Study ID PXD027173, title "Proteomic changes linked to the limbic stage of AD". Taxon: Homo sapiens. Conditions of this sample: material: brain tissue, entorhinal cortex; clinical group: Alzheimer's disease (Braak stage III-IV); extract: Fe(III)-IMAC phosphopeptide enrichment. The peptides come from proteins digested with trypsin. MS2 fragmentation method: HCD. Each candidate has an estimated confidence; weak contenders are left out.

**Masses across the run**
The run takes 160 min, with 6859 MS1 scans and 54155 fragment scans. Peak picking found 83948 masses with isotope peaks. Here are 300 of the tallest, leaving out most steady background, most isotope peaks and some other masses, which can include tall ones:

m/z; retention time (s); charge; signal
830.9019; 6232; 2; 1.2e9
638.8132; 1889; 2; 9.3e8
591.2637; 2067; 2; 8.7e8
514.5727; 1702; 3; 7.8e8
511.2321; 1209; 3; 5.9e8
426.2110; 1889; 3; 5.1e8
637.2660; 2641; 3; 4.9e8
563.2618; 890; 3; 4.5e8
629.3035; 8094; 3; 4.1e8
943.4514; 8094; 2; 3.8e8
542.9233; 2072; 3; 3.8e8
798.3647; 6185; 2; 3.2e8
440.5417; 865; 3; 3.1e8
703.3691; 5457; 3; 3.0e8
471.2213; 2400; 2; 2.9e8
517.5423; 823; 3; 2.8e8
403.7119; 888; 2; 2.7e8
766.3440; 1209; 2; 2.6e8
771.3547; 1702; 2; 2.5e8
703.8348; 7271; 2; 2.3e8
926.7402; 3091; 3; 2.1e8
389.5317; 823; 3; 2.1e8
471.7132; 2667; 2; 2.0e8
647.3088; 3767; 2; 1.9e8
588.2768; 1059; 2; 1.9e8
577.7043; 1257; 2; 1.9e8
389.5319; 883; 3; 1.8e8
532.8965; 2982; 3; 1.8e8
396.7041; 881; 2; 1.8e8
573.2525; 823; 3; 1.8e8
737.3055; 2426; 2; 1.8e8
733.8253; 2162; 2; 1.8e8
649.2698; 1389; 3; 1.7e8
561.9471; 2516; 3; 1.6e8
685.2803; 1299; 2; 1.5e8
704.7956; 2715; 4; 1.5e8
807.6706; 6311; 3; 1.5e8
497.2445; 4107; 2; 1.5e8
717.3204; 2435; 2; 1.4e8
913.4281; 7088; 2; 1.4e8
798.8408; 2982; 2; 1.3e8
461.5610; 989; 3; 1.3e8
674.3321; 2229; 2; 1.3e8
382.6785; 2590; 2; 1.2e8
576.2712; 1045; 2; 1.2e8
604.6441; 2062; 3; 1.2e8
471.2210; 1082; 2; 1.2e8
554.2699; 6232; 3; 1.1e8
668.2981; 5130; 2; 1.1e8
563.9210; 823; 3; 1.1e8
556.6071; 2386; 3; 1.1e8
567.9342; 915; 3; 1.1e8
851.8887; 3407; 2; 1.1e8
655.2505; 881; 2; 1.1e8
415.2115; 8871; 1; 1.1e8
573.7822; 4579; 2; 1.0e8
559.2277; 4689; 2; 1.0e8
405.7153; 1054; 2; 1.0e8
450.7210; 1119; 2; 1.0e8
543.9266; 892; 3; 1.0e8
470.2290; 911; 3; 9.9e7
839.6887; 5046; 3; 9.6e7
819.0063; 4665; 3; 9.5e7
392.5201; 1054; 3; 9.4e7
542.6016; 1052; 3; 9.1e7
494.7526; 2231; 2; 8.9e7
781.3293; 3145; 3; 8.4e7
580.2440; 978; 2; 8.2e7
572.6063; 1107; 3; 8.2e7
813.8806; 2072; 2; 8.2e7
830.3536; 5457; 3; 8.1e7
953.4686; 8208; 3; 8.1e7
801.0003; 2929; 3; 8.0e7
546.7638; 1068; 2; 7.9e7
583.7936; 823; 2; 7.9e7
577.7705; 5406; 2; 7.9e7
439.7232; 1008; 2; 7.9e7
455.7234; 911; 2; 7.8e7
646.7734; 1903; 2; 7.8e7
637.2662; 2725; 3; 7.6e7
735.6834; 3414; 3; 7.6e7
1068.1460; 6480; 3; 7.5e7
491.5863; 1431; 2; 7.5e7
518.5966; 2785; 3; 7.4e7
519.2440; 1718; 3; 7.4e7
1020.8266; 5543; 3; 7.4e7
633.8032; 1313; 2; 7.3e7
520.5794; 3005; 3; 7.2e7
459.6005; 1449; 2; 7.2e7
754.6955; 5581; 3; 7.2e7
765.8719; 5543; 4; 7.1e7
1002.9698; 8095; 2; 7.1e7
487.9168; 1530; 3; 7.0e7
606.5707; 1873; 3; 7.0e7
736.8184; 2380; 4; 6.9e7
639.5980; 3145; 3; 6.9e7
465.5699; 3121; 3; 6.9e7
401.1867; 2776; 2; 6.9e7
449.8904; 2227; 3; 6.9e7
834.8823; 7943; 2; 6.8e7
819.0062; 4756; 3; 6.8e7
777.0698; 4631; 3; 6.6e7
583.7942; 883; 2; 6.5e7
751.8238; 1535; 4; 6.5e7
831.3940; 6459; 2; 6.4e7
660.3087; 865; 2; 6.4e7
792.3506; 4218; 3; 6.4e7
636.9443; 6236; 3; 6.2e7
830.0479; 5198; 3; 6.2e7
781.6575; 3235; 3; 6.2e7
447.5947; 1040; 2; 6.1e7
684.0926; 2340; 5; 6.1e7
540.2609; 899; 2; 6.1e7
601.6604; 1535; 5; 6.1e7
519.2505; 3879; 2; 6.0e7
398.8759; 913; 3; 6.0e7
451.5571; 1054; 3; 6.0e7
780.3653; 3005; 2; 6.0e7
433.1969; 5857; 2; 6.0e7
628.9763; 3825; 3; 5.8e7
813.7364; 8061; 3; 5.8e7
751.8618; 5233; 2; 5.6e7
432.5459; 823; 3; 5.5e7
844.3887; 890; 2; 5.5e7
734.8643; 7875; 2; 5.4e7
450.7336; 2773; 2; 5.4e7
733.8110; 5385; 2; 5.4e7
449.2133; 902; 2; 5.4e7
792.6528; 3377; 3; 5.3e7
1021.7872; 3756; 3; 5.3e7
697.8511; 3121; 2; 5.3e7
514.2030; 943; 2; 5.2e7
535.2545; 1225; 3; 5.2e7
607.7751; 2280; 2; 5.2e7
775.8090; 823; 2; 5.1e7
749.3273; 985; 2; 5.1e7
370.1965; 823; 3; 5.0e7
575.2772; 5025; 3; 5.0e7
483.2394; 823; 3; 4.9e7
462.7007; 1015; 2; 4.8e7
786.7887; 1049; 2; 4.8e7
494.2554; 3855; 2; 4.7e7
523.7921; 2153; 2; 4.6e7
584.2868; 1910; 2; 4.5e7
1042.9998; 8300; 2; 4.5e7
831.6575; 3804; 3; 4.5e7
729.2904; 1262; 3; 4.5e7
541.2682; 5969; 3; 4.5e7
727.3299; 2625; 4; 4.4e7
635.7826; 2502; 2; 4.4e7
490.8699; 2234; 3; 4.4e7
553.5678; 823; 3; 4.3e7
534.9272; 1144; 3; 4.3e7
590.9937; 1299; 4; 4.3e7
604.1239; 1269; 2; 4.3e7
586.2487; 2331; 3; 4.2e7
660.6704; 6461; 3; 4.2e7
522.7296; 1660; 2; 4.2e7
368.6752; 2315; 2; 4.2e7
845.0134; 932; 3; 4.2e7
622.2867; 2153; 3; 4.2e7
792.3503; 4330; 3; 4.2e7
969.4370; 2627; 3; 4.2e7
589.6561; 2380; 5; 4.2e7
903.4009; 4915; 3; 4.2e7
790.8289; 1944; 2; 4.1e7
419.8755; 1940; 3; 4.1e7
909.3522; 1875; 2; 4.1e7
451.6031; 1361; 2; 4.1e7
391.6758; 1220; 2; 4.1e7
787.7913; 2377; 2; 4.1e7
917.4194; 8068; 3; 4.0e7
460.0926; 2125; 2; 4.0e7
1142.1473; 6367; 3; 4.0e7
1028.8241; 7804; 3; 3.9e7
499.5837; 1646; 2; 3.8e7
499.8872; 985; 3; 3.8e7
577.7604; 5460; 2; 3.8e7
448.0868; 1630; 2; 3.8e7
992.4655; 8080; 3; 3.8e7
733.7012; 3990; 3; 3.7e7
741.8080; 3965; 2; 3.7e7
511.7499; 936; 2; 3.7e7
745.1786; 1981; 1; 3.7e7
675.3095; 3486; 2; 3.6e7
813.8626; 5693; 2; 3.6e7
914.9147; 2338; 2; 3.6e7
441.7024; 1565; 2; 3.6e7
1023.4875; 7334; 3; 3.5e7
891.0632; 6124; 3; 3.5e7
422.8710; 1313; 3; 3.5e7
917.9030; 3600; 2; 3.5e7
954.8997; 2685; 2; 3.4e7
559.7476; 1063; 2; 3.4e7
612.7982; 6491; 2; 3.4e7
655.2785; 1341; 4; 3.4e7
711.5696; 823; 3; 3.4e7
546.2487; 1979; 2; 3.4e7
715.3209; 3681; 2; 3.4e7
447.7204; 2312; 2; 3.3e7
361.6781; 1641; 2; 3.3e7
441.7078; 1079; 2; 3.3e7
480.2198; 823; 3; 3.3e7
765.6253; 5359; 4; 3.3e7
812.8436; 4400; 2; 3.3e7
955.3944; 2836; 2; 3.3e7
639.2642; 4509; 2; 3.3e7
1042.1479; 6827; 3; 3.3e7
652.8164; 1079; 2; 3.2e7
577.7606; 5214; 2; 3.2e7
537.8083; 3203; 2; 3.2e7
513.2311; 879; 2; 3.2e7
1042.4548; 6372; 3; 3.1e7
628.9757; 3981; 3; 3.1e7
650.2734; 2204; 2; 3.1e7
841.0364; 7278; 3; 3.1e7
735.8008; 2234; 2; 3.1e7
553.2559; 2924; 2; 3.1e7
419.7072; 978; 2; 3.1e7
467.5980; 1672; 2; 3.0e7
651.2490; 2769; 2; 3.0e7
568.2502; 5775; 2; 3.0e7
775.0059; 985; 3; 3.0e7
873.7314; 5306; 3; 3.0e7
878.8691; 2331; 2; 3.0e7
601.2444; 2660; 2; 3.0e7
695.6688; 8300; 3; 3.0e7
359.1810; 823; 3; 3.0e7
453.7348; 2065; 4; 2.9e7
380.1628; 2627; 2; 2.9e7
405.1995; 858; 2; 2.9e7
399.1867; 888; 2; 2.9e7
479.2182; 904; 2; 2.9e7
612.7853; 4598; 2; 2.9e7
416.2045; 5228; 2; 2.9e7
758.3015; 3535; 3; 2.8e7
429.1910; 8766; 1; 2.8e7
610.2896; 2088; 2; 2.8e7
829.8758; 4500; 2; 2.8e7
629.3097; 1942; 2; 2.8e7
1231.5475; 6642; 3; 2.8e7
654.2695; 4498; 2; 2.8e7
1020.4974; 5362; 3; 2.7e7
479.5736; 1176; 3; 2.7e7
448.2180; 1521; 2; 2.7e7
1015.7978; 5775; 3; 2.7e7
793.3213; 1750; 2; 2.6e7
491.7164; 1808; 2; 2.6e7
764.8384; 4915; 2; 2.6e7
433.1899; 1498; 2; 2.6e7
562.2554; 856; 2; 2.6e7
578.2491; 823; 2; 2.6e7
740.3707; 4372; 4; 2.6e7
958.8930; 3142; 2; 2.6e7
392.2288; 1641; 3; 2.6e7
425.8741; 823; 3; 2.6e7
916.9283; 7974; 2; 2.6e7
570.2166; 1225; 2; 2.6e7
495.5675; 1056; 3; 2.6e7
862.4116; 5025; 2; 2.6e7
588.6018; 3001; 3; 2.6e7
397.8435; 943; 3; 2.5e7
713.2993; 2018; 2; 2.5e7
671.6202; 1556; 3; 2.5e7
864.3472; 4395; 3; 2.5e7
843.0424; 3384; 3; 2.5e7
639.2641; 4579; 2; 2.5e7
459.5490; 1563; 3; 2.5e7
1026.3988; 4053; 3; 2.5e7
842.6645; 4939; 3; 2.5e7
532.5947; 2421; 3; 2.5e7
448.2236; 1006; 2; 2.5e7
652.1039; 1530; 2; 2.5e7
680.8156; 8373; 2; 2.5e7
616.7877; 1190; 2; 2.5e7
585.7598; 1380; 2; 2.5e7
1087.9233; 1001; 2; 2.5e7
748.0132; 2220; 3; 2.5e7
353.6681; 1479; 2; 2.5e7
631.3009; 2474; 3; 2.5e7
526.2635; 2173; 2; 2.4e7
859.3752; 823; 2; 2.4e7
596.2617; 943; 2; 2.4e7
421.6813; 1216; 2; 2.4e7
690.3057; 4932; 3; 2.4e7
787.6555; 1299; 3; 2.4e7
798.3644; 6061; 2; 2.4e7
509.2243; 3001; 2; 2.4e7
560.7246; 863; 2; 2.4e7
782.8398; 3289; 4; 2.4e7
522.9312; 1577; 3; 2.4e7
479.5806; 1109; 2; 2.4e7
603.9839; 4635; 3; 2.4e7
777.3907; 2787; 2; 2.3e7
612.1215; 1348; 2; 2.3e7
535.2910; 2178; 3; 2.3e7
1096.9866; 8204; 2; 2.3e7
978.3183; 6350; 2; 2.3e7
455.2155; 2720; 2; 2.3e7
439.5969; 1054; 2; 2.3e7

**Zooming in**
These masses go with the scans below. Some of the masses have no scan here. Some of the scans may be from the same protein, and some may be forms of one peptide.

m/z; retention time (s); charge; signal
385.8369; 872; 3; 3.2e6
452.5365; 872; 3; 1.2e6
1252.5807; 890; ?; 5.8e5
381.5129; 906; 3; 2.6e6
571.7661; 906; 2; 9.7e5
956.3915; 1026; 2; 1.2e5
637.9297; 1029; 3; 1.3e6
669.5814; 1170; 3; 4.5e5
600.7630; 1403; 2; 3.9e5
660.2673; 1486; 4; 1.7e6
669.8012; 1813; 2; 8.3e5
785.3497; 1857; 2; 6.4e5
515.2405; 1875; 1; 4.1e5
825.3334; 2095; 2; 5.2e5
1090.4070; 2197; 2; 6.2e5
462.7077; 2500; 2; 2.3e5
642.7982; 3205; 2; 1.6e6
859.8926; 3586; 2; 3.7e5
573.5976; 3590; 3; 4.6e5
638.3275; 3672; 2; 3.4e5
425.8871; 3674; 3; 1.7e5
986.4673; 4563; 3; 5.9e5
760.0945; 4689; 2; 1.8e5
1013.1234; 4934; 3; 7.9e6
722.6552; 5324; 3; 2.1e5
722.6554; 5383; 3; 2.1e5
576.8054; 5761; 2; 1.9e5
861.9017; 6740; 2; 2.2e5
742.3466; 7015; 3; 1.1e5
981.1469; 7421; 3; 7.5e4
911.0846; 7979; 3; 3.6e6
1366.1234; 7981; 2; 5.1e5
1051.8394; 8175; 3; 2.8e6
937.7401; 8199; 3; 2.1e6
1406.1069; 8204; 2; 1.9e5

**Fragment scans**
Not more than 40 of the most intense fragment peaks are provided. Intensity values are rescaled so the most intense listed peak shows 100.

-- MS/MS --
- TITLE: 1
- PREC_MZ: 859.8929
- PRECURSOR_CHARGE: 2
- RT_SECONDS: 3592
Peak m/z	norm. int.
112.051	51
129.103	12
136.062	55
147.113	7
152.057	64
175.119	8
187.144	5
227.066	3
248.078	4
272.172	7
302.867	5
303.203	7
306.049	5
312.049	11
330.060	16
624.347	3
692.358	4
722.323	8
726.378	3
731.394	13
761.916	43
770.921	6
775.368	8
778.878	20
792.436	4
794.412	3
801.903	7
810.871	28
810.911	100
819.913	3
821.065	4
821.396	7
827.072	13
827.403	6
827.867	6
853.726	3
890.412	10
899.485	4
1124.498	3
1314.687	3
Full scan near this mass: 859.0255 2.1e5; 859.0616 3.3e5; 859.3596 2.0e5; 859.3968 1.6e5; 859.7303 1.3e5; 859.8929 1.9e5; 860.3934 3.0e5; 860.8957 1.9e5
Labelled peaks: 147.113 = y1 | 303.203 = y3 | 731.394 = y7 | 722.323 = b6 | 821.396 = b7 | 129.103 = y1-H2O | 899.485 = y9-H3PO4 | 624.347 = b6-H3PO4 | 890.412 = b8-H3PO4 | 810.911 = parent-H3PO4^2+
Top candidate: VIRS(ph)ADVS(ph)PTTEGVK
Conf.: strong

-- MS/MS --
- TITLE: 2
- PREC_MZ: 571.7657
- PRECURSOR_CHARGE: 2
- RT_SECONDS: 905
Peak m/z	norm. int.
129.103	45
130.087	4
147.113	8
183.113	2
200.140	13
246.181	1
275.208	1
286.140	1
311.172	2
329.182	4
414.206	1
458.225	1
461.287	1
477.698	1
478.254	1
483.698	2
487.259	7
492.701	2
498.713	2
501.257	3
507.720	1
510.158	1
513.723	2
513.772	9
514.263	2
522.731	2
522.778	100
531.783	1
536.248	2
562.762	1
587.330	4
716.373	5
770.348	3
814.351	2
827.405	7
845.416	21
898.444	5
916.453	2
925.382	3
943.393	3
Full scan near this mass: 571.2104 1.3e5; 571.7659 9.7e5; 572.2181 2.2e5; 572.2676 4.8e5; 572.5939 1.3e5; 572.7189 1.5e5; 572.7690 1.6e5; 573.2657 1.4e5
Labelled peaks: 147.113 = y1 | 275.208 = y2 | 461.287 = y3 | 814.351 = y6 | 943.393 = y7 | 536.248 = y8^2+ | 200.140 = b2 | 329.182 = b3 | 458.225 = b4 | 498.713 = b8^2+ | 129.103 = y1-H2O | 130.087 = y1-NH3 | 587.330 = y5-H3PO4 | 716.373 = y6-H3PO4 | 845.416 = y7-H3PO4 | 925.382 = y7-H2O | 487.259 = y8-H3PO4^2+ | 183.113 = b2-NH3 | 311.172 = b3-H2O | 770.348 = b7-H3PO4 | 898.444 = b8-H3PO4 | 522.778 = parent-H3PO4^2+ | 562.762 = parent-H2O^2+
Top candidate: AKEEGS(ph)WKK
Conf.: very strong

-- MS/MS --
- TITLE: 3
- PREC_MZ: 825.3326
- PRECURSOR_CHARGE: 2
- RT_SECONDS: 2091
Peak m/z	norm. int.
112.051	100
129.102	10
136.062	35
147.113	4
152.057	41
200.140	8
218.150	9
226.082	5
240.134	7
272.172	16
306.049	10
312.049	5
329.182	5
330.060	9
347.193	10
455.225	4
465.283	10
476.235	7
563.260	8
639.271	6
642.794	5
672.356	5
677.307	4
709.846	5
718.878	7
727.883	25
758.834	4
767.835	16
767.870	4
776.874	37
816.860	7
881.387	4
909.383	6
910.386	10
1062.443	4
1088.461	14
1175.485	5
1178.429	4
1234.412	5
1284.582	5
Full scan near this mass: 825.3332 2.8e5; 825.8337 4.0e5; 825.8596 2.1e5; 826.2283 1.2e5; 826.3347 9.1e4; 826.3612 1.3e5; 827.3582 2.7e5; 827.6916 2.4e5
Labelled peaks: 272.172 = y2 | 909.383 = y8 | 240.134 = b3-H2O | 455.225 = b5-H2O
Top candidate: ASVSQTS(ph)PQSASS(ph)PR
Conf.: very weak
Could also be: ASVSQT(ph)SPQSASS(ph)PR - very weak; ASVS(ph)QTSPQSASS(ph)PR - very weak

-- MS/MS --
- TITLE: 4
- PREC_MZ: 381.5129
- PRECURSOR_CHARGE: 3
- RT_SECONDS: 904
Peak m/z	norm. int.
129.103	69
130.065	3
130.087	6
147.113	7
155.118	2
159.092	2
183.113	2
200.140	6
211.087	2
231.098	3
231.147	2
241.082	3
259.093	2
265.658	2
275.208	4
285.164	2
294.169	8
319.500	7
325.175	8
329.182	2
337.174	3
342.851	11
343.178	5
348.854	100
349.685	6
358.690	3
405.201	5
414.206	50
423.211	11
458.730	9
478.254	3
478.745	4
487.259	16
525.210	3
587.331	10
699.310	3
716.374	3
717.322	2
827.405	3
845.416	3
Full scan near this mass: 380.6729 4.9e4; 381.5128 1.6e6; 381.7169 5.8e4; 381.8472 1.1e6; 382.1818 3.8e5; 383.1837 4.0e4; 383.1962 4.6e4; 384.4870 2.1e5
Same neutral mass as scan 2, in a different charge state and at about the same time. Shared peaks include scan 2's b2, b3, y1 and y2.
Labelled peaks: 147.113 = y1 | 275.208 = y2 | 231.147 = y3^2+ | 200.140 = b2 | 329.182 = b3 | 129.103 = y1-H2O | 130.087 = y1-NH3 | 265.658 = y4-H3PO4^2+ | 587.331 = y5-H3PO4 | 294.169 = y5-H3PO4^2+ | 716.374 = y6-H3PO4 | 358.690 = y6-H3PO4^2+ | 845.416 = y7-H3PO4 | 423.211 = y7-H3PO4^2+ | 487.259 = y8-H3PO4^2+ | 183.113 = b2-NH3 | 348.854 = parent-H3PO4^3+ | 231.098 = int(EE-CO) | 241.082 = int(EE-H2O) | 259.093 = int(EE) | 159.092 = immonium W
Top candidate: AKEEGS(ph)WKK
Conf.: very strong

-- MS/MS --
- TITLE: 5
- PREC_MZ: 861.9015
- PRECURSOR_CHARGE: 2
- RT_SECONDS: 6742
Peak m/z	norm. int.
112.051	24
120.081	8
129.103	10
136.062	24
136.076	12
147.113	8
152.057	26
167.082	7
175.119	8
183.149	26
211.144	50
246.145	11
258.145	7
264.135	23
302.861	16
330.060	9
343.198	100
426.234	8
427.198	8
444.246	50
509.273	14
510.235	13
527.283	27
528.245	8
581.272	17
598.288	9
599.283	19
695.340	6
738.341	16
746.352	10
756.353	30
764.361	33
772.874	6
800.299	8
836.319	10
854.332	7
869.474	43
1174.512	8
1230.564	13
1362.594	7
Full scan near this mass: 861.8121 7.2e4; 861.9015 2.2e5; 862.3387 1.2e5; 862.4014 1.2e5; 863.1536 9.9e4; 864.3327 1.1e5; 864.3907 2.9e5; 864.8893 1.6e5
Labelled peaks: 246.145 = y2 | 343.198 = y3 | 444.246 = y4 | 869.474 = y9 | 854.332 = b8 | 426.234 = y4-H2O | 756.353 = b8-H3PO4 | 836.319 = b8-H2O | 1362.594 = b14-H2O | 527.283 = int(PSAAVT)
Top candidate: SNT(ph)PTSSVPSAAVTPLN
Conf.: very weak
Could also be: SNTPTS(ph)SVPSAAVTPLN - very weak; SNTPTSS(ph)VPSAAVTPLN - very weak; SNTPT(ph)SSVPSAAVTPLN - very weak

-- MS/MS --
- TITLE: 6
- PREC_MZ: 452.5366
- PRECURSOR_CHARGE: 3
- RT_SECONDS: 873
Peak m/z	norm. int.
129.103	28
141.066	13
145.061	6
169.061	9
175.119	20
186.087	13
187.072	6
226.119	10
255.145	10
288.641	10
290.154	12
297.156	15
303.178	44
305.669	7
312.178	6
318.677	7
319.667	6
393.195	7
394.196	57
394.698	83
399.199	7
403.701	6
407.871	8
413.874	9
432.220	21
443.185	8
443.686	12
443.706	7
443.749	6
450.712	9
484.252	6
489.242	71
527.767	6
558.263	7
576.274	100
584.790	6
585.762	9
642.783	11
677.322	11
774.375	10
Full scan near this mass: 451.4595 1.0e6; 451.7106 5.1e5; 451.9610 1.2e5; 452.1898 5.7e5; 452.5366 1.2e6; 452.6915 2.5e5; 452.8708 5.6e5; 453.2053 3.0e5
Labelled peaks: 175.119 = y1 | 303.178 = y3 | 432.220 = y4 | 489.242 = y5 | 576.274 = y6 | 288.641 = y6^2+ | 677.322 = y7 | 774.375 = y8 | 585.762 = y11^2+ | 642.783 = y12^2+ | 186.087 = b2 | 558.263 = y6-H2O | 169.061 = b2-NH3 | 297.156 = b3-NH3 | 484.252 = b5-H3PO4 | 145.061 = int(SG) | 187.072 = int(GE)
Top candidate: ANKTS(ph)PTSGEGAR
Conf.: strong
Could also be: ANKT(ph)SPTSGEGAR - very weak

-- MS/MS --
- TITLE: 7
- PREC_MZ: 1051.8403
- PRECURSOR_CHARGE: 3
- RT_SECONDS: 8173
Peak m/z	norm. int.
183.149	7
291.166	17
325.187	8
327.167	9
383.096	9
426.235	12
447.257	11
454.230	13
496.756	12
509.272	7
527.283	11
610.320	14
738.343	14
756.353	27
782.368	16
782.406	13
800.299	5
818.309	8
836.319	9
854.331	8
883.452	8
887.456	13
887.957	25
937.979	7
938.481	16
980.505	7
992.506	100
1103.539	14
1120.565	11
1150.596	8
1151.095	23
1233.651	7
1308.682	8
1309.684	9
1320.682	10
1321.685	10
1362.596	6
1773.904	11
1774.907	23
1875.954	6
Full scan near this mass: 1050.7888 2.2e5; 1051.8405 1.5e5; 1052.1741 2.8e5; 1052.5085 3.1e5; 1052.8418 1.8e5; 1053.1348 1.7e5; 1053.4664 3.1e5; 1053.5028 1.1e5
Labelled peaks: 291.166 = y3 | 447.257 = y5 | 610.320 = y6 | 782.368 = y8 | 992.506 = y10 | 496.756 = y10^2+ | 1120.565 = y11 | 1233.651 = y12 | 1320.682 = y13 | 1773.904 = y17 | 887.456 = y17^2+ | 937.979 = y18^2+ | 1150.596 = y23^2+ | 383.096 = b3 | 854.331 = b8 | 1103.539 = y11-NH3 | 756.353 = b8-H3PO4 | 836.319 = b8-H2O | 1362.596 = b14-H2O | 325.187 = int(PLN) | 327.167 = int(PSAA) | 426.235 = int(TPLN) | 454.230 = int(PLNE) | 527.283 = int(PSAAVT) | 887.957 = y17^2+ 13C | 1321.685 = y13 13C | 1774.907 = y17 13C
Top candidate: SNT(ph)PTSSVPSAAVTPLNESLQPLGDYGVGSK
Conf.: weak
Could also be: S(ph)NTPTSSVPSAAVTPLNESLQPLGDYGVGSK - very weak

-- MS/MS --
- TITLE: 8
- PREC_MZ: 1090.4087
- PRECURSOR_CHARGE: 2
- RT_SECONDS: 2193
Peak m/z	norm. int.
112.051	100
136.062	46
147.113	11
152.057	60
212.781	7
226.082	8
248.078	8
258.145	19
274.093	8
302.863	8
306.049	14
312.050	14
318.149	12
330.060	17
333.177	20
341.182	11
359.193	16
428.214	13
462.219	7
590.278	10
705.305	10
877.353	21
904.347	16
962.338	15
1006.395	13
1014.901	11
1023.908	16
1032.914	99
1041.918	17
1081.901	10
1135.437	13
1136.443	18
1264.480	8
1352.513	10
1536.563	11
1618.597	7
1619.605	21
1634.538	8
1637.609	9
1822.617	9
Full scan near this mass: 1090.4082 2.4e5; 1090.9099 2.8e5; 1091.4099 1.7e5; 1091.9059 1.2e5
Labelled peaks: 147.113 = y1 | 333.177 = y3 | 462.219 = y4 | 590.278 = y5 | 705.305 = y6 | 877.353 = y8 | 1006.395 = y9 | 1135.437 = y10 | 1264.480 = y11 | 258.145 = b3 | 359.193 = b4 | 341.182 = b4-H2O | 428.214 = b5-H2O | 1081.901 = parent-NH3^2+ | 1136.443 = y10 13C
Top candidate: TGVTSTS(ph)DSEEEGDDQEGEK
Conf.: weak
Could also be: TGVTS(ph)TSDSEEEGDDQEGEK - very weak; TGVTSTSDS(ph)EEEGDDQEGEK - very weak; TGVTST(ph)SDSEEEGDDQEGEK - very weak

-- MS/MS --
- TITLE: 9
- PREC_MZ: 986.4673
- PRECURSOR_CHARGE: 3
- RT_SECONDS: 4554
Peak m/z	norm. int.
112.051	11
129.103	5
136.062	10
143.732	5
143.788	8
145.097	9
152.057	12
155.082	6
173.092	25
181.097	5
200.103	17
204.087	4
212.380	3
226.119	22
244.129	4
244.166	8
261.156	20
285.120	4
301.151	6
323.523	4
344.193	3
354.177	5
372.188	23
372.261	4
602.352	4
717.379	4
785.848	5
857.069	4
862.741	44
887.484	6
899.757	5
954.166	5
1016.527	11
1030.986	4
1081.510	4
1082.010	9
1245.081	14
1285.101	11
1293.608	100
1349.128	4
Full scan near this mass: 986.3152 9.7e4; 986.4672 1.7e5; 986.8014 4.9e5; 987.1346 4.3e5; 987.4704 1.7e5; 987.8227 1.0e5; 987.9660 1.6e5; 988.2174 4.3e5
Labelled peaks: 244.166 = y2 | 372.261 = y3 | 602.352 = y5 | 717.379 = y6 | 887.484 = y8 | 1016.527 = y9 | 1030.986 = y19^2+ | 1081.510 = y20^2+ | 1245.081 = y23^2+ | 1293.608 = y24^2+ | 173.092 = b2 | 244.129 = b3 | 372.188 = b4 | 129.103 = y1-H2O | 1285.101 = y24-NH3^2+ | 155.082 = b2-H2O | 226.119 = b3-H2O | 354.177 = b4-H2O | 145.097 = a2 | 344.193 = a4 | 200.103 = int(AQ) | 301.151 = int(TAQ) | 1082.010 = y20^2+ 13C
Top candidate: ATAQPPTETGESSQAEENIEAVDETKPK
Conf.: strong

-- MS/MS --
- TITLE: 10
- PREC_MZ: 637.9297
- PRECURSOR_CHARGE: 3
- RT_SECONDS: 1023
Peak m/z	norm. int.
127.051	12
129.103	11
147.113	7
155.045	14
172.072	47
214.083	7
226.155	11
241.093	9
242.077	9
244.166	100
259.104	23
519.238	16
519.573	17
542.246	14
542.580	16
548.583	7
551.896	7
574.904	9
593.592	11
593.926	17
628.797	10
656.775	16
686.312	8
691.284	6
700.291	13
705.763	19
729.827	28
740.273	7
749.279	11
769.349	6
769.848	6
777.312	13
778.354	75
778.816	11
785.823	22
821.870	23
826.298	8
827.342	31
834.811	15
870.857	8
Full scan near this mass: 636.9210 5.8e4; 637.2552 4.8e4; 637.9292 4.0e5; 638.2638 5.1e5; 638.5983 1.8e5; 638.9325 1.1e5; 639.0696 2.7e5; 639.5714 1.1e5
Labelled peaks: 147.113 = y1 | 244.166 = y2 | 778.816 = y12^2+ | 827.342 = y13^2+ | 551.896 = y13^3+ | 870.857 = y14^2+ | 172.072 = b2 | 259.104 = b3 | 834.811 = b14^2+ | 129.103 = y1-H2O | 226.155 = y2-H2O | 628.797 = y10-H3PO4^2+ | 686.312 = y11-H3PO4^2+ | 729.827 = y12-H3PO4^2+ | 778.354 = y13-H3PO4^2+ | 821.870 = y14-H3PO4^2+ | 155.045 = b2-NH3 | 241.093 = b3-H2O | 242.077 = b3-NH3 | 785.823 = b14-H3PO4^2+ | 826.298 = b14-NH3^2+
Top candidate: GNSPSDES(ph)EERERDPK
Conf.: very strong

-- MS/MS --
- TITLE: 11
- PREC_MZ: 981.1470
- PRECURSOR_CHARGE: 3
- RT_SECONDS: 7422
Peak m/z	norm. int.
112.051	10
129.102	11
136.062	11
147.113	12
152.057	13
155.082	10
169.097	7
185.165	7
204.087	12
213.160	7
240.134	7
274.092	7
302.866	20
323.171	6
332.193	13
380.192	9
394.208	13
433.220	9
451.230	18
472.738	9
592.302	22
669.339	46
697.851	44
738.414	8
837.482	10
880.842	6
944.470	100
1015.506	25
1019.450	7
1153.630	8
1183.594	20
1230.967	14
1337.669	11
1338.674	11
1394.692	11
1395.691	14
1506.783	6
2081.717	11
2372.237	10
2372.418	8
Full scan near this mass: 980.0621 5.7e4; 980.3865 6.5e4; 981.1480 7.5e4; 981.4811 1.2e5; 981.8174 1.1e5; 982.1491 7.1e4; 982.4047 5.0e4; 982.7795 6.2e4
Labelled peaks: 147.113 = y1 | 332.193 = y3 | 944.470 = y9 | 472.738 = y9^2+ | 1015.506 = y10 | 1183.594 = y12 | 592.302 = y12^2+ | 1337.669 = y14 | 669.339 = y14^2+ | 1394.692 = y15 | 697.851 = y15^2+ | 213.160 = b2 | 129.102 = y1-H2O | 738.414 = b8-H2O | 837.482 = b9-H2O | 1506.783 = b16-H3PO4 | 185.165 = a2 | 155.082 = int(GP) | 169.097 = int(PA) | 240.134 = int(PAA) | 323.171 = int(PGPA) | 394.208 = int(PGPAA) | 1338.674 = y14 13C | 1395.691 = y15 13C
Top candidate: VLATLNGSVLDS(ph)PAEGPGPAAPASEVEGQK
Conf.: weak
Could also be: VLATLNGS(ph)VLDSPAEGPGPAAPASEVEGQK - very weak; VLAT(ph)LNGSVLDSPAEGPGPAAPASEVEGQK - very weak

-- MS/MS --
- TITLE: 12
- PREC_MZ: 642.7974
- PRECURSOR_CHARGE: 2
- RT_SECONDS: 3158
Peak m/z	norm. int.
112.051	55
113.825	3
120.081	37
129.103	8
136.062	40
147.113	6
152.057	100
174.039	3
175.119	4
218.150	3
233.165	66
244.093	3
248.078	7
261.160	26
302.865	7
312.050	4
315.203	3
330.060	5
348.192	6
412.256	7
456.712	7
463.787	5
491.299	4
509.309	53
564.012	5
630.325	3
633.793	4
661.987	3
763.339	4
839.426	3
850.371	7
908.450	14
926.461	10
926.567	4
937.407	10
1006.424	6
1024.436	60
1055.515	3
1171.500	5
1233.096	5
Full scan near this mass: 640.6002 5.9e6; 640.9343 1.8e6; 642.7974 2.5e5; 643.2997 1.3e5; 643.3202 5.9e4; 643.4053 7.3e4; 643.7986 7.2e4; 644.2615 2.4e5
Labelled peaks: 147.113 = y1 | 218.150 = y2 | 315.203 = y3 | 412.256 = y4 | 509.309 = y5 | 763.339 = y7 | 850.371 = y8 | 937.407 = y9 | 1024.436 = y10 | 1171.500 = y11 | 261.160 = b2 | 348.192 = b3 | 129.103 = y1-H2O | 839.426 = y9-H3PO4 | 926.461 = y10-H3PO4 | 1006.424 = y10-H2O | 233.165 = a2 | 633.793 = parent-H2O^2+ | 120.081 = immonium F
Top candidate: LFSSSSS(ph)PPPAK
Conf.: moderate
Could also be: LFSSSS(ph)SPPPAK - very weak

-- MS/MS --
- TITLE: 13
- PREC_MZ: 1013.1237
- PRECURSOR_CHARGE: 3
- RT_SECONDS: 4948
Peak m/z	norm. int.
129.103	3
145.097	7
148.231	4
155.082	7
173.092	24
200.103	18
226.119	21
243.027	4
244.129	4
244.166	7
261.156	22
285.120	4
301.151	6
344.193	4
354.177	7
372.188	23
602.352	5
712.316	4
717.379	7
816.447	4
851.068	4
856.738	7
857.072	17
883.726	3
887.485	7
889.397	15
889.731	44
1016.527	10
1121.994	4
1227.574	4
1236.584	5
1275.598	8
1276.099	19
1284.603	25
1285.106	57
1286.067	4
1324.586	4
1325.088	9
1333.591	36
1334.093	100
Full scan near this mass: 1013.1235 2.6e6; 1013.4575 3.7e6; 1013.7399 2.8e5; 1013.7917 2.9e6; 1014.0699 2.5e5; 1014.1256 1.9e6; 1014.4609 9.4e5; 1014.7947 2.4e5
Labelled peaks: 244.166 = y2 | 602.352 = y5 | 717.379 = y6 | 816.447 = y7 | 887.485 = y8 | 1016.527 = y9 | 1333.591 = y24^2+ | 173.092 = b2 | 244.129 = b3 | 372.188 = b4 | 129.103 = y1-H2O | 1284.603 = y24-H3PO4^2+ | 1324.586 = y24-H2O^2+ | 1325.088 = y24-NH3^2+ | 155.082 = b2-H2O | 226.119 = b3-H2O | 354.177 = b4-H2O | 145.097 = a2 | 344.193 = a4 | 301.151 = int(TAQ) | 1285.106 = y24-H3PO4^2+ 13C | 1334.093 = y24^2+ 13C
Top candidate: ATAQPPTETGESS(ph)QAEENIEAVDETKPK
Conf.: very weak
Could also be: ATAQPPTETGES(ph)SQAEENIEAVDETKPK - very weak; ATAQPPT(ph)ETGESSQAEENIEAVDETKPK - very weak; ATAQPPTET(ph)GESSQAEENIEAVDETKPK - very weak

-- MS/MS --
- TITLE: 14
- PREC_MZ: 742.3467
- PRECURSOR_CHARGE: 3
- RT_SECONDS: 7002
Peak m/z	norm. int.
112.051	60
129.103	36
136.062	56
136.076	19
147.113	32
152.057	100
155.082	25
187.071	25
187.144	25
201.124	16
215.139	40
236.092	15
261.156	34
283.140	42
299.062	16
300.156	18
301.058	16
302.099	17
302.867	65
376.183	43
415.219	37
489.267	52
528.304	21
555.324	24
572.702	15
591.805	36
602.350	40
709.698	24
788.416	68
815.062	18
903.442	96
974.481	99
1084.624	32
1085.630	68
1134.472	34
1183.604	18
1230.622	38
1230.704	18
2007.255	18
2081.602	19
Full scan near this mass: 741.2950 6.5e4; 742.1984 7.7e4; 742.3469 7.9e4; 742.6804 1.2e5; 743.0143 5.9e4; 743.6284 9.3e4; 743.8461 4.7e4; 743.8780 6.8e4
Labelled peaks: 147.113 = y1 | 261.156 = y2 | 376.183 = y3 | 489.267 = y4 | 602.350 = y5 | 788.416 = y7 | 903.442 = y8 | 974.481 = y9 | 215.139 = b2 | 415.219 = b4 | 528.304 = b5 | 129.103 = y1-H2O | 1134.472 = b11-H2O | 187.144 = a2 | 187.071 = int(AD) | 201.124 = int(LS) | 300.156 = int(GEI) | 302.099 = int(DGE)
Top candidate: LTAELST(ph)PDGSVADGEILDNK
Conf.: moderate
Could also be: LTAELS(ph)TPDGSVADGEILDNK - very weak; LTAELSTPDGS(ph)VADGEILDNK - very weak

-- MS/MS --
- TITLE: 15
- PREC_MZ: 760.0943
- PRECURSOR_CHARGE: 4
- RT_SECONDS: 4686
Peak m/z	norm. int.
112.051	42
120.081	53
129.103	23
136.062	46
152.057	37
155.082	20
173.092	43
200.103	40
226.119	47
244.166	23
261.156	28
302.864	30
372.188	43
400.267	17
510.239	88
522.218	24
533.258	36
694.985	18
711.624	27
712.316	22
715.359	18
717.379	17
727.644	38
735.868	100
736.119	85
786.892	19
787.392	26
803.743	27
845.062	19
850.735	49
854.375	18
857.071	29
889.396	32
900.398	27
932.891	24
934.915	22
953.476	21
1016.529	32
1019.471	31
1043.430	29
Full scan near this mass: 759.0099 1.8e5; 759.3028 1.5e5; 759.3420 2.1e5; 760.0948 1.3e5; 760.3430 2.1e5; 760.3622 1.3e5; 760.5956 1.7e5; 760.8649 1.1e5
Labelled peaks: 244.166 = y2 | 717.379 = y6 | 1016.529 = y9 | 786.892 = y14^2+ | 889.396 = y24^3+ | 173.092 = b2 | 372.188 = b4 | 129.103 = y1-H2O | 155.082 = b2-H2O | 226.119 = b3-H2O | 787.392 = y14^2+ 13C
Top candidate: ATAQPPTETGES(ph)SQAEENIEAVDETKPK
Conf.: very weak
Could also be: ATAQPPTETGESS(ph)QAEENIEAVDETKPK - very weak; ATAQPPTET(ph)GESSQAEENIEAVDETKPK - very weak; ATAQPPT(ph)ETGESSQAEENIEAVDETKPK - very weak

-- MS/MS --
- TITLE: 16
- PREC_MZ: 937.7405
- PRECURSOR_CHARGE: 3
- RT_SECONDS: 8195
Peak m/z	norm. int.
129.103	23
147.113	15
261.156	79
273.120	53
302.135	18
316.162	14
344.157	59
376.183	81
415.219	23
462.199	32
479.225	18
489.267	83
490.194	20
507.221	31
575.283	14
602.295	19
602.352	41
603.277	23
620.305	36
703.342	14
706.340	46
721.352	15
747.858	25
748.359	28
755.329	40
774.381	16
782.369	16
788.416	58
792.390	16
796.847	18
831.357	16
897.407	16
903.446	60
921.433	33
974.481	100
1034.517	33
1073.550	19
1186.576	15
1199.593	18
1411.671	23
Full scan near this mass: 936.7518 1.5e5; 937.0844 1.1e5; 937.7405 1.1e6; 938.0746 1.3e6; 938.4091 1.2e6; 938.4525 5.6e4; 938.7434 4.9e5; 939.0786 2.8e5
Labelled peaks: 147.113 = y1 | 261.156 = y2 | 376.183 = y3 | 489.267 = y4 | 602.352 = y5 | 788.416 = y7 | 903.446 = y8 | 974.481 = y9 | 1073.550 = y10 | 755.329 = y14^2+ | 273.120 = b3 | 344.157 = b4 | 507.221 = b5 | 620.305 = b6 | 721.352 = b7 | 792.390 = b8 | 921.433 = b9 | 1034.517 = b10 | 129.103 = y1-H2O | 479.225 = y9-NH3^2+ | 1199.593 = y12-H3PO4 | 1411.671 = y14-H3PO4 | 706.340 = y14-H3PO4^2+ | 796.847 = y15-H3PO4^2+ | 490.194 = b5-NH3 | 602.295 = b6-H2O | 603.277 = b6-NH3 | 703.342 = b7-H2O | 774.381 = b8-H2O | 316.162 = a4 | 302.135 = int(TAE) | 415.219 = int(LTAE)
Top candidate: TGNAYLTAELST(ph)PDGS(ph)VADGEILDNK
Conf.: strong
Could also be: TGNAYLTAELS(ph)TPDGS(ph)VADGEILDNK - very weak

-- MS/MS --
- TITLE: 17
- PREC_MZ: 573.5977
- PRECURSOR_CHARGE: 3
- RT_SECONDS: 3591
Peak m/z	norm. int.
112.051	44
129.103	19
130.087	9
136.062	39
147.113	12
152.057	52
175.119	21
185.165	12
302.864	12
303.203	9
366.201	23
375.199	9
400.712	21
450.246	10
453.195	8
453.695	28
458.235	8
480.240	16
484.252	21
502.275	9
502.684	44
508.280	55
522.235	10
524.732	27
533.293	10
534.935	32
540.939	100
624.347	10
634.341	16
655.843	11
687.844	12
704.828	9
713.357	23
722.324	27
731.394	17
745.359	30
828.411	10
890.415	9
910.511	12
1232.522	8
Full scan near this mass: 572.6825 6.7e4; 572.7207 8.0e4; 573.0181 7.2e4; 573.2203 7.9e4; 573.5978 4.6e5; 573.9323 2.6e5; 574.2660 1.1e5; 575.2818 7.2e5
The same neutral mass as scan 1, at another charge and at about the same time. Shared peaks include that scan's b6, y1, y3 and y7.
Labelled peaks: 147.113 = y1 | 303.203 = y3 | 533.293 = y5 | 634.341 = y6 | 731.394 = y7 | 366.201 = y7^2+ | 722.324 = b6 | 129.103 = y1-H2O | 130.087 = y1-NH3 | 400.712 = y8-H3PO4^2+ | 450.246 = y9-H3PO4^2+ | 704.828 = y13-H3PO4^2+ | 624.347 = b6-H3PO4 | 890.415 = b8-H3PO4 | 185.165 = a2 | 540.939 = parent-H3PO4^3+
Top candidate: VIRS(ph)ADVS(ph)PTTEGVK
Conf.: very strong

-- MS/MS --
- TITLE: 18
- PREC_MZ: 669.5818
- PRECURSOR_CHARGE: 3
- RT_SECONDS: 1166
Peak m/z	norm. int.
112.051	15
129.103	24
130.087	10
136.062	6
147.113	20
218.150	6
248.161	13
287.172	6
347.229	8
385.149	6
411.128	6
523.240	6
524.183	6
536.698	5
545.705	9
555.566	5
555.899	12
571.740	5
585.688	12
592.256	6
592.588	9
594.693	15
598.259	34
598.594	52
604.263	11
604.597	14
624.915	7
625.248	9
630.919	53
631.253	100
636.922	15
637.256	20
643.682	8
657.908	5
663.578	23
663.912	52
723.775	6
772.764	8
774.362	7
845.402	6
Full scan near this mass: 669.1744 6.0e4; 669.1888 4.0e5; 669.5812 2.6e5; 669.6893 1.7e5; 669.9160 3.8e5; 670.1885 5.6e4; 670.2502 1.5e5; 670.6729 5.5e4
Labelled peaks: 147.113 = y1 | 248.161 = y2 | 347.229 = y3 | 129.103 = y1-H2O | 130.087 = y1-NH3 | 774.362 = y7-H3PO4 | 845.402 = y8-H3PO4 | 592.256 = y10-NH3^2+ | 636.922 = parent-H3PO4^3+ | 663.578 = parent-H2O^3+ | 663.912 = parent-NH3^3+ | 637.256 = parent-H3PO4^3+ 13C
Top candidate: EDT(ph)DHEEKAS(ph)NEDVTK
Conf.: strong

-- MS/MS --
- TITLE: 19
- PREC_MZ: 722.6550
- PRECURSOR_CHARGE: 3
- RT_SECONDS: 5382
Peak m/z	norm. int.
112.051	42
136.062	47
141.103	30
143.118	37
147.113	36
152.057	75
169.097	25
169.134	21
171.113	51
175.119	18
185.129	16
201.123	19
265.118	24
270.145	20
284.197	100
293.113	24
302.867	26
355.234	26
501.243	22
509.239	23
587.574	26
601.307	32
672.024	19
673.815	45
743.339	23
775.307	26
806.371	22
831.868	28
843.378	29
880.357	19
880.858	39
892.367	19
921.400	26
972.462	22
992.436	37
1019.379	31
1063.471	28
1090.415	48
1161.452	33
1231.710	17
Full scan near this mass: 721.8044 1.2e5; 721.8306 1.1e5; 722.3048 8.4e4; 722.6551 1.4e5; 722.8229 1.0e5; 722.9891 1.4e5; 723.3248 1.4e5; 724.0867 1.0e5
Labelled peaks: 147.113 = y1 | 972.462 = y8 | 892.367 = y15^2+ | 169.097 = b2 | 270.145 = b3 | 743.339 = y13-H3PO4^2+ | 843.378 = y15-H3PO4^2+ | 141.103 = a2
Top candidate: APTLAELDS(ph)SESEEETLHK
Conf.: weak
Could also be: APTLAELDSS(ph)ESEEETLHK - weak; APTLAELDSSESEEET(ph)LHK - very weak

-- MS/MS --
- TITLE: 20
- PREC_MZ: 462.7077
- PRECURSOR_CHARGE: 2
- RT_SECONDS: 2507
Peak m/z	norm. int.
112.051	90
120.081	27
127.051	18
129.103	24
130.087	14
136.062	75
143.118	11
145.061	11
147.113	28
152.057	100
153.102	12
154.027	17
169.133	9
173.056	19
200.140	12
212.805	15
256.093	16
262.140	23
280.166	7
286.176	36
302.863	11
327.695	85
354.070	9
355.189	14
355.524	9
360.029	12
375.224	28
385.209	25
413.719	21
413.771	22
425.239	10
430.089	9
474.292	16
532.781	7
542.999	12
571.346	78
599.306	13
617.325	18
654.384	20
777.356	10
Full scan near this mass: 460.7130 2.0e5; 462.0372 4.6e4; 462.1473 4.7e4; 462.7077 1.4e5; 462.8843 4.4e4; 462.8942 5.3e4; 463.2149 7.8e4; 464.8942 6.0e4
Labelled peaks: 147.113 = y1 | 262.140 = y2 | 375.224 = y3 | 474.292 = y4 | 571.346 = y5 | 286.176 = y5^2+ | 173.056 = b2 | 354.070 = b3 | 129.103 = y1-H2O | 130.087 = y1-NH3 | 654.384 = y6-H3PO4 | 327.695 = y6-H3PO4^2+ | 385.209 = y7-H3PO4^2+ | 256.093 = b3-H3PO4 | 145.061 = a2 | 413.719 = parent-H3PO4^2+ | 425.239 = int(PVLD)
Top candidate: GDT(ph)PVLDK
Conf.: very strong

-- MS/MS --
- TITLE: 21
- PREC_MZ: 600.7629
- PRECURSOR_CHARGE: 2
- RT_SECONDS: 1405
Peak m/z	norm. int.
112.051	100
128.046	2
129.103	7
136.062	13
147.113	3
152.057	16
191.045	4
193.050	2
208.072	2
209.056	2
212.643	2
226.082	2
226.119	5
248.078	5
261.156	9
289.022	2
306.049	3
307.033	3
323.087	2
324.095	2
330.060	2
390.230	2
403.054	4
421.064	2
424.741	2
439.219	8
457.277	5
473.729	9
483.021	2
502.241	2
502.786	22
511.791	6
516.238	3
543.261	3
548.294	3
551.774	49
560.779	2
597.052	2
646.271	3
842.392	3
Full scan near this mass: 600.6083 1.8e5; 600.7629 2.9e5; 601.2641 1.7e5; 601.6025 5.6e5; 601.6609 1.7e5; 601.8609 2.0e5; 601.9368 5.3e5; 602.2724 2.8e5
Labelled peaks: 147.113 = y1 | 261.156 = y2 | 457.277 = y4 | 439.219 = y7^2+ | 324.095 = b3 | 390.230 = y7-H3PO4^2+ | 473.729 = y8-H3PO4^2+ | 502.241 = y9-H3PO4^2+ | 226.119 = b3-H3PO4 | 646.271 = b6-H3PO4 | 842.392 = b8-H3PO4 | 129.103 = a2 | 551.774 = parent-H3PO4^2+
Top candidate: VGS(ph)PRS(ph)PVNK
Conf.: very strong

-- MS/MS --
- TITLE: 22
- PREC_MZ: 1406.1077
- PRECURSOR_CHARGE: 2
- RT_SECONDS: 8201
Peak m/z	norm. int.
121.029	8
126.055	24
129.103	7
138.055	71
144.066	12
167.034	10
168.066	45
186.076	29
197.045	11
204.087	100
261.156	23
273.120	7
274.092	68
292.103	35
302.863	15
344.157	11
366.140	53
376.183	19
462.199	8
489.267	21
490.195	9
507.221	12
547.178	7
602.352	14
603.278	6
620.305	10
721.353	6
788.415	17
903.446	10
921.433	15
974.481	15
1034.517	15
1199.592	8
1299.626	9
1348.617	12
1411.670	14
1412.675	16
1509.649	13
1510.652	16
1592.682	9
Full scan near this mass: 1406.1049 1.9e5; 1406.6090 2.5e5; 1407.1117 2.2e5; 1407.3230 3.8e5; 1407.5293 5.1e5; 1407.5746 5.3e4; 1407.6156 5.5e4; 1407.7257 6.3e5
The same neutral mass as scan 16, at another charge and at about the same time. The peaks in common include scan 16's b10, y2, y3, y4, y5, y7, y8 and y9.
Labelled peaks: 261.156 = y2 | 376.183 = y3 | 489.267 = y4 | 602.352 = y5 | 788.415 = y7 | 903.446 = y8 | 974.481 = y9 | 1509.649 = y14 | 273.120 = b3 | 344.157 = b4 | 507.221 = b5 | 620.305 = b6 | 721.353 = b7 | 921.433 = b9 | 1034.517 = b10 | 129.103 = y1-H2O | 1199.592 = y12-H3PO4 | 1411.670 = y14-H3PO4 | 1592.682 = y15-H3PO4 | 490.195 = b5-NH3 | 603.278 = b6-NH3 | 1412.675 = y14-H3PO4 13C | 1510.652 = y14 13C
Top candidate: TGNAYLTAELST(ph)PDGS(ph)VADGEILDNK
Conf.: strong
Could also be: TGNAYLTAELS(ph)TPDGS(ph)VADGEILDNK - very weak

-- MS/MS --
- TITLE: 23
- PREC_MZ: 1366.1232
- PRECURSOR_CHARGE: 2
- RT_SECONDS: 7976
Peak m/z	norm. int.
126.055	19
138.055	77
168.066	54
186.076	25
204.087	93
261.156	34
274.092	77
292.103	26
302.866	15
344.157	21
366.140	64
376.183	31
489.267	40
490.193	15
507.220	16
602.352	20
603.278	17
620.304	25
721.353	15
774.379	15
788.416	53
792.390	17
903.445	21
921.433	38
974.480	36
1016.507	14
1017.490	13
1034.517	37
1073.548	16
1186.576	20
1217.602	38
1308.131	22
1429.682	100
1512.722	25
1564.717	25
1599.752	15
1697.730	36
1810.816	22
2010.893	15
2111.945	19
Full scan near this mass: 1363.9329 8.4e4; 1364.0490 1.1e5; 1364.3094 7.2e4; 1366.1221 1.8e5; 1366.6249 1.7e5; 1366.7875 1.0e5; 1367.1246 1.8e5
Relative to scan 16, this peptide measures about 79.97 Da lighter. The peaks in common include that scan's y2, y3, y4, y5, y7, y8, y9 and y10.
Labelled peaks: 261.156 = y2 | 376.183 = y3 | 489.267 = y4 | 602.352 = y5 | 788.416 = y7 | 903.445 = y8 | 974.480 = y9 | 1073.548 = y10 | 1217.602 = y12 | 1429.682 = y14 | 1697.730 = y16 | 1810.816 = y17 | 2010.893 = y19 | 2111.945 = y20 | 344.157 = b4 | 507.220 = b5 | 620.304 = b6 | 721.353 = b7 | 792.390 = b8 | 921.433 = b9 | 1034.517 = b10 | 1512.722 = y15-H3PO4 | 1599.752 = y16-H3PO4 | 490.193 = b5-NH3 | 603.278 = b6-NH3 | 774.379 = b8-H2O | 1016.507 = b10-H2O | 1017.490 = b10-NH3
Top candidate: TGNAYLTAELST(ph)PDGSVADGEILDNK
Conf.: strong

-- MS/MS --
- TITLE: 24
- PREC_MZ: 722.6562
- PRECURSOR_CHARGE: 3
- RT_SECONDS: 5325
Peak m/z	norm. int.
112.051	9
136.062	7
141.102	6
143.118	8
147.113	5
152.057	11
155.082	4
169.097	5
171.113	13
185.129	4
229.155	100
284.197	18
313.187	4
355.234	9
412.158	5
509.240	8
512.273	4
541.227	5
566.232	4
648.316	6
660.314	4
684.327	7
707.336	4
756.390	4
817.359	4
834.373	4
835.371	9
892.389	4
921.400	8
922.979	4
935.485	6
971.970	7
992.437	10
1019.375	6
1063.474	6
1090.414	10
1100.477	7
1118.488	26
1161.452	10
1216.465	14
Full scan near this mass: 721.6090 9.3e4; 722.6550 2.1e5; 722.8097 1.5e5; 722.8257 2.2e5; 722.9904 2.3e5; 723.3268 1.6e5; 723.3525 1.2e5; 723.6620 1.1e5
Labelled peaks: 147.113 = y1 | 756.390 = y6 | 169.097 = b2 | 141.102 = a2
Top candidate: APTLAELDSS(ph)ESEEETLHK
Conf.: very weak
Could also be: APTLAELDSSES(ph)EEETLHK - very weak; APTLAELDS(ph)SESEEETLHK - very weak; APT(ph)LAELDSSESEEETLHK - very weak

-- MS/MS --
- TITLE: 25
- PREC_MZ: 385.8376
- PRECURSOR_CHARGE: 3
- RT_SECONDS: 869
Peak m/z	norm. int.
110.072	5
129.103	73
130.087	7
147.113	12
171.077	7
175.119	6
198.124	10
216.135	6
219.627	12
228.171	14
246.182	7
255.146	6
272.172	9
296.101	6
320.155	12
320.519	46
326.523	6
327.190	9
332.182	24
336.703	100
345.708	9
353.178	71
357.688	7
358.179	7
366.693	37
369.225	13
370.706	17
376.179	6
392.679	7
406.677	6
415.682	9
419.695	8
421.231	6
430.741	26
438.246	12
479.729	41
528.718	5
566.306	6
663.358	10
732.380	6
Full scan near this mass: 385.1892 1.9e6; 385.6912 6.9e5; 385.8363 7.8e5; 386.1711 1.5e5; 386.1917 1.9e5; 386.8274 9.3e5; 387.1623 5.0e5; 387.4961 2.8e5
Labelled peaks: 147.113 = y1 | 246.182 = y2 | 528.718 = y9^2+ | 228.171 = b2 | 129.103 = y1-H2O | 130.087 = y1-NH3 | 255.146 = y5-H3PO4^2+ | 566.306 = y6-H3PO4 | 663.358 = y7-H3PO4 | 332.182 = y7-H3PO4^2+ | 415.682 = y8-H3PO4^2+ | 479.729 = y9-H3PO4^2+ | 406.677 = b8-H3PO4^2+ | 353.178 = parent-H3PO4^3+ | 110.072 = immonium H
Top candidate: VKS(ph)PGS(ph)GHVK
Conf.: very strong

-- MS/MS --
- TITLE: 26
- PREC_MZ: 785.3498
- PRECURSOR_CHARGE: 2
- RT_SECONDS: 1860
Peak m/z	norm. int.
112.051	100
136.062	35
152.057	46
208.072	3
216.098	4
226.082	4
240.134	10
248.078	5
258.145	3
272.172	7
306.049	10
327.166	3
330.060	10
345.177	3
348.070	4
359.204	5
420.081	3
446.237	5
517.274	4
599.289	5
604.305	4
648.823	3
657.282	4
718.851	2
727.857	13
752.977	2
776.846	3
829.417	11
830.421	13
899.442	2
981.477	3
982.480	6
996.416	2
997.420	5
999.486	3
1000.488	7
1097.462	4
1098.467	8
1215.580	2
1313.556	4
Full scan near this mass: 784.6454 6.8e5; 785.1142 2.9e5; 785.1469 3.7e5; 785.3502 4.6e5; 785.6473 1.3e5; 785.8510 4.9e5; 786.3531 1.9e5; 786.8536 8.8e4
Labelled peaks: 272.172 = y2 | 359.204 = y3 | 446.237 = y4 | 517.274 = y5 | 604.305 = y6 | 829.417 = y8 | 996.416 = y9 | 1097.462 = y10 | 258.145 = b3 | 345.177 = b4 | 999.486 = y10-H3PO4 | 240.134 = b3-H2O | 327.166 = b4-H2O
Top candidate: ASVSQTS(ph)PQSASSPR
Conf.: strong

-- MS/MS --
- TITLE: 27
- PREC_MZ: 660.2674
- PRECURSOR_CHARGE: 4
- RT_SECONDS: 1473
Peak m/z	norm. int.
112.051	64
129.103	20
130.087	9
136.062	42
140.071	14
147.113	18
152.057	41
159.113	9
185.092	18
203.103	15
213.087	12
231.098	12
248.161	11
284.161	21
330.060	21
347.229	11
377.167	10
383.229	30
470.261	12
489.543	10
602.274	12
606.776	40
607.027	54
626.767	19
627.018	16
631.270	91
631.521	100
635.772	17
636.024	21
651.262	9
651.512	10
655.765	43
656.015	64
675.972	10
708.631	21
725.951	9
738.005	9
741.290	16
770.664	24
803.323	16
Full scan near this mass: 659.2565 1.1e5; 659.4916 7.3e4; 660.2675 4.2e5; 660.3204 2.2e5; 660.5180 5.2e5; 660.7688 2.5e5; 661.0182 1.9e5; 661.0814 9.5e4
Labelled peaks: 147.113 = y1 | 248.161 = y2 | 347.229 = y3 | 489.543 = y12^3+ | 741.290 = y18^3+ | 803.323 = y20^3+ | 231.098 = b2 | 129.103 = y1-H2O | 130.087 = y1-NH3 | 213.087 = b2-H2O | 203.103 = a2 | 635.772 = parent-H3PO4^4+ | 655.765 = parent-H2O^4+ | 656.015 = parent-NH3^4+ | 636.024 = parent-H3PO4^4+ 13C
Top candidate: ETSVS(ph)KEDTDHEEKAS(ph)NEDVTK
Conf.: very weak
Could also be: ETS(ph)VSKEDTDHEEKAS(ph)NEDVTK - very weak; ETSVSKEDT(ph)DHEEKAS(ph)NEDVTK - very weak; ETS(ph)VS(ph)KEDTDHEEKASNEDVTK - very weak

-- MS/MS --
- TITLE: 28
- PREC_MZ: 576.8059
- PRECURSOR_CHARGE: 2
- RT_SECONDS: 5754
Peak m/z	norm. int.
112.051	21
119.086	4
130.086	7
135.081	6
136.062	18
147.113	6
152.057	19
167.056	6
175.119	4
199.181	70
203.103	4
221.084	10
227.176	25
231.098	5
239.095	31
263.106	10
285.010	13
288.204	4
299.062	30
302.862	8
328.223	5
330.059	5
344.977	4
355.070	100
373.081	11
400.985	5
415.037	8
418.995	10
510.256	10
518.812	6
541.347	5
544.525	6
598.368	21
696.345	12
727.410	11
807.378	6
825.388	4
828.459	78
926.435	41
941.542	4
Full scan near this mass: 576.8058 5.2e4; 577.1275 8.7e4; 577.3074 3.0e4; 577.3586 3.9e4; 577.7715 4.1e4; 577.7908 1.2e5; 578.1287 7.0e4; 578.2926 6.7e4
Labelled peaks: 175.119 = y1 | 288.204 = y2 | 696.345 = y6 | 825.388 = y7 | 926.435 = y8 | 227.176 = b2 | 328.223 = b3 | 541.347 = y5-H3PO4 | 598.368 = y6-H3PO4 | 727.410 = y7-H3PO4 | 807.378 = y7-H2O | 828.459 = y8-H3PO4 | 941.542 = y9-H3PO4 | 199.181 = a2 | 203.103 = int(TE-CO) | 231.098 = int(TE)
Top candidate: IITEGAS(ph)ILR
Conf.: very strong

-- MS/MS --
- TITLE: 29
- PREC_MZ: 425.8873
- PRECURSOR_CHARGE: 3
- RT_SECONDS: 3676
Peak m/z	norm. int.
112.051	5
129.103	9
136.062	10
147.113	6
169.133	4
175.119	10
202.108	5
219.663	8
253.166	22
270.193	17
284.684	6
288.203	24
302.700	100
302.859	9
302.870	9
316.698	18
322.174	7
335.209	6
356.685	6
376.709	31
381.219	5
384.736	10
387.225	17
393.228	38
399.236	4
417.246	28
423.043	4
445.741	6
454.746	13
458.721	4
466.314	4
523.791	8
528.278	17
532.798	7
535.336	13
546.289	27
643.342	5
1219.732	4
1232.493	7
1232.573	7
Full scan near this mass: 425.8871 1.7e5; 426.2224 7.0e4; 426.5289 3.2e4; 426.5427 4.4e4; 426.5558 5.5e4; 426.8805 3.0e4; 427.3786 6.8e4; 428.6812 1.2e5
Labelled peaks: 175.119 = y1 | 288.203 = y2 | 417.246 = y3 | 546.289 = y4 | 643.342 = y5 | 322.174 = y5^2+ | 270.193 = b2 | 466.314 = b4 | 399.236 = y3-H2O | 528.278 = y4-H2O | 454.746 = y8-H3PO4^2+ | 532.798 = y9-H3PO4^2+ | 253.166 = b2-NH3 | 535.336 = b5-H3PO4 | 316.698 = b6-H3PO4^2+ | 356.685 = b6-H2O^2+ | 381.219 = b7-H3PO4^2+ | 445.741 = b8-H3PO4^2+ | 393.228 = parent-H3PO4^3+
Top candidate: LRPVS(ph)PEEIR
Conf.: very strong

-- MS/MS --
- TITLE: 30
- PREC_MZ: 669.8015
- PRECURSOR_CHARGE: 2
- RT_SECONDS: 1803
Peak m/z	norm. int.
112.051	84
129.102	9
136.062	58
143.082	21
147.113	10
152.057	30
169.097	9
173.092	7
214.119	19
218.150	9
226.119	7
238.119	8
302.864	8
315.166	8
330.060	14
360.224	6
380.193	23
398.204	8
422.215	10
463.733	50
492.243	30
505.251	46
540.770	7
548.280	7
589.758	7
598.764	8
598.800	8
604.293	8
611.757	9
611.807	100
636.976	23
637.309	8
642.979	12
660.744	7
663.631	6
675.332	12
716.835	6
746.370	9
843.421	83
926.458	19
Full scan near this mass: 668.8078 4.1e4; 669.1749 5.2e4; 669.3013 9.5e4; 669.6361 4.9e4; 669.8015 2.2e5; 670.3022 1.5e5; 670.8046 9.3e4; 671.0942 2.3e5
Labelled peaks: 147.113 = y1 | 218.150 = y2 | 360.224 = y4 | 604.293 = y6 | 675.332 = y7 | 746.370 = y8 | 843.421 = y9 | 422.215 = y9^2+ | 598.764 = y12^2+ | 143.082 = b2 | 214.119 = b3 | 315.166 = b4 | 129.102 = y1-H2O | 926.458 = y10-H3PO4 | 463.733 = y10-H3PO4^2+ | 589.758 = y12-H2O^2+ | 398.204 = b5-H3PO4
Top candidate: AAATT(ph)PAAEDAAAK
Conf.: very strong

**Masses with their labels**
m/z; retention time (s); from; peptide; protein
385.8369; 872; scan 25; VKS(ph)PGS(ph)GHVK; TRIM2
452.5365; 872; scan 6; ANKTS(ph)PTSGEGAR (site uncertain); MAPK8IP3
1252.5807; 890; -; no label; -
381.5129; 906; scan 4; AKEEGS(ph)WKK; ATP1B1
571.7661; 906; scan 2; AKEEGS(ph)WKK; ATP1B1
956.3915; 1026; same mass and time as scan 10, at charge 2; GNSPSDES(ph)EERERDPK; ASTN1
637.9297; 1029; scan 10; GNSPSDES(ph)EERERDPK; ASTN1
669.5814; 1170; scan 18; EDT(ph)DHEEKAS(ph)NEDVTK; PSIP1
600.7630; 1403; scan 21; VGS(ph)PRS(ph)PVNK; ASTN1
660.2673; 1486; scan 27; ETSVS(ph)KEDTDHEEKAS(ph)NEDVTK (only a guess); PSIP1, if the peptide is right
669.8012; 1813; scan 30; AAATT(ph)PAAEDAAAK; GAP43
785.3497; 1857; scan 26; ASVSQTS(ph)PQSASSPR; RB1CC1
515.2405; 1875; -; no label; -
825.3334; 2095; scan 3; ASVSQTS(ph)PQSASS(ph)PR (only a guess); RB1CC1, if the peptide is right
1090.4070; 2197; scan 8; TGVTSTS(ph)DSEEEGDDQEGEK (site uncertain); PSIP1
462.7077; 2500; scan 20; GDT(ph)PVLDK; MAPK8IP3
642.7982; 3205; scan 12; LFSSSSS(ph)PPPAK (site uncertain); MAPK8IP3
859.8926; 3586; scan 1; VIRS(ph)ADVS(ph)PTTEGVK; TRIM2
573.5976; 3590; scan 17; VIRS(ph)ADVS(ph)PTTEGVK; TRIM2
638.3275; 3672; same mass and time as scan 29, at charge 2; LRPVS(ph)PEEIR; SPIRE1
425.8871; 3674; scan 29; LRPVS(ph)PEEIR; SPIRE1
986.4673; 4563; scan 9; ATAQPPTETGESSQAEENIEAVDETKPK; GAP43
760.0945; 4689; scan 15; ATAQPPTETGES(ph)SQAEENIEAVDETKPK (only a guess); GAP43, if the peptide is right
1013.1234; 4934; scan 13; ATAQPPTETGESS(ph)QAEENIEAVDETKPK (site uncertain); GAP43
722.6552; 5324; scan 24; APTLAELDSS(ph)ESEEETLHK (only a guess); SPIRE1, if the peptide is right
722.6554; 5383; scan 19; APTLAELDS(ph)SESEEETLHK (site uncertain); SPIRE1
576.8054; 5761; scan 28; IITEGAS(ph)ILR; PPP3CA
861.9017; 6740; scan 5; SNT(ph)PTSSVPSAAVTPLN (site uncertain); MAPK8IP3
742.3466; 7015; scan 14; LTAELST(ph)PDGSVADGEILDNK (site uncertain); TRIM2
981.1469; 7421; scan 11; VLATLNGSVLDS(ph)PAEGPGPAAPASEVEGQK (site uncertain); MAPK8IP3
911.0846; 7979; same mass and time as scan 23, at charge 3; TGNAYLTAELST(ph)PDGSVADGEILDNK; TRIM2
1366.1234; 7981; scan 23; TGNAYLTAELST(ph)PDGSVADGEILDNK; TRIM2
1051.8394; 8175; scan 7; SNT(ph)PTSSVPSAAVTPLNESLQPLGDYGVGSK (site uncertain); MAPK8IP3
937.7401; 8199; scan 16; TGNAYLTAELST(ph)PDGS(ph)VADGEILDNK (site uncertain); TRIM2
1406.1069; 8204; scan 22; TGNAYLTAELST(ph)PDGS(ph)VADGEILDNK (site uncertain); TRIM2

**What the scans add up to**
- Scans 1, 14, 16, 17, 22, 23 and 25: 4 peptides of Tripartite motif-containing protein 2 (TRIM2, Q9C040). These scans cover residues 360-385, 421-435 and 438-447 of its 744 residues.
- Scans 5, 6, 7, 11, 12 and 20: 6 peptides of C-Jun-amino-terminal kinase-interacting protein 3 (MAPK8IP3, Q9UPT6). These scans cover residues 273-303, 579-590, 866-873, 1187-1199 and 1249-1278 of its 1336 residues.
- Scans 8 and 18: 2 peptides of PC4 and SFRS1-interacting protein (PSIP1, O75475). These scans cover residues 120-135 and 267-286 of its 530 residues. Scan 27 may belong here too.
- Scans 9, 13 and 30: 2 peptides of Neuromodulin (GAP43, P17677). These scans cover residues 177-218 of its 238 residues. Scan 15 may belong here too.
- Scans 10 and 21: 2 peptides of Astrotactin-1 (ASTN1, O14525). These scans cover residues 374-383 and 899-914 of its 1302 residues.
- Scans 19 and 29: 2 peptides of Protein spire homolog 1 (SPIRE1, Q08AE8). These scans cover residues 383-392 and 456-474 of its 756 residues. Scan 24 may belong here too.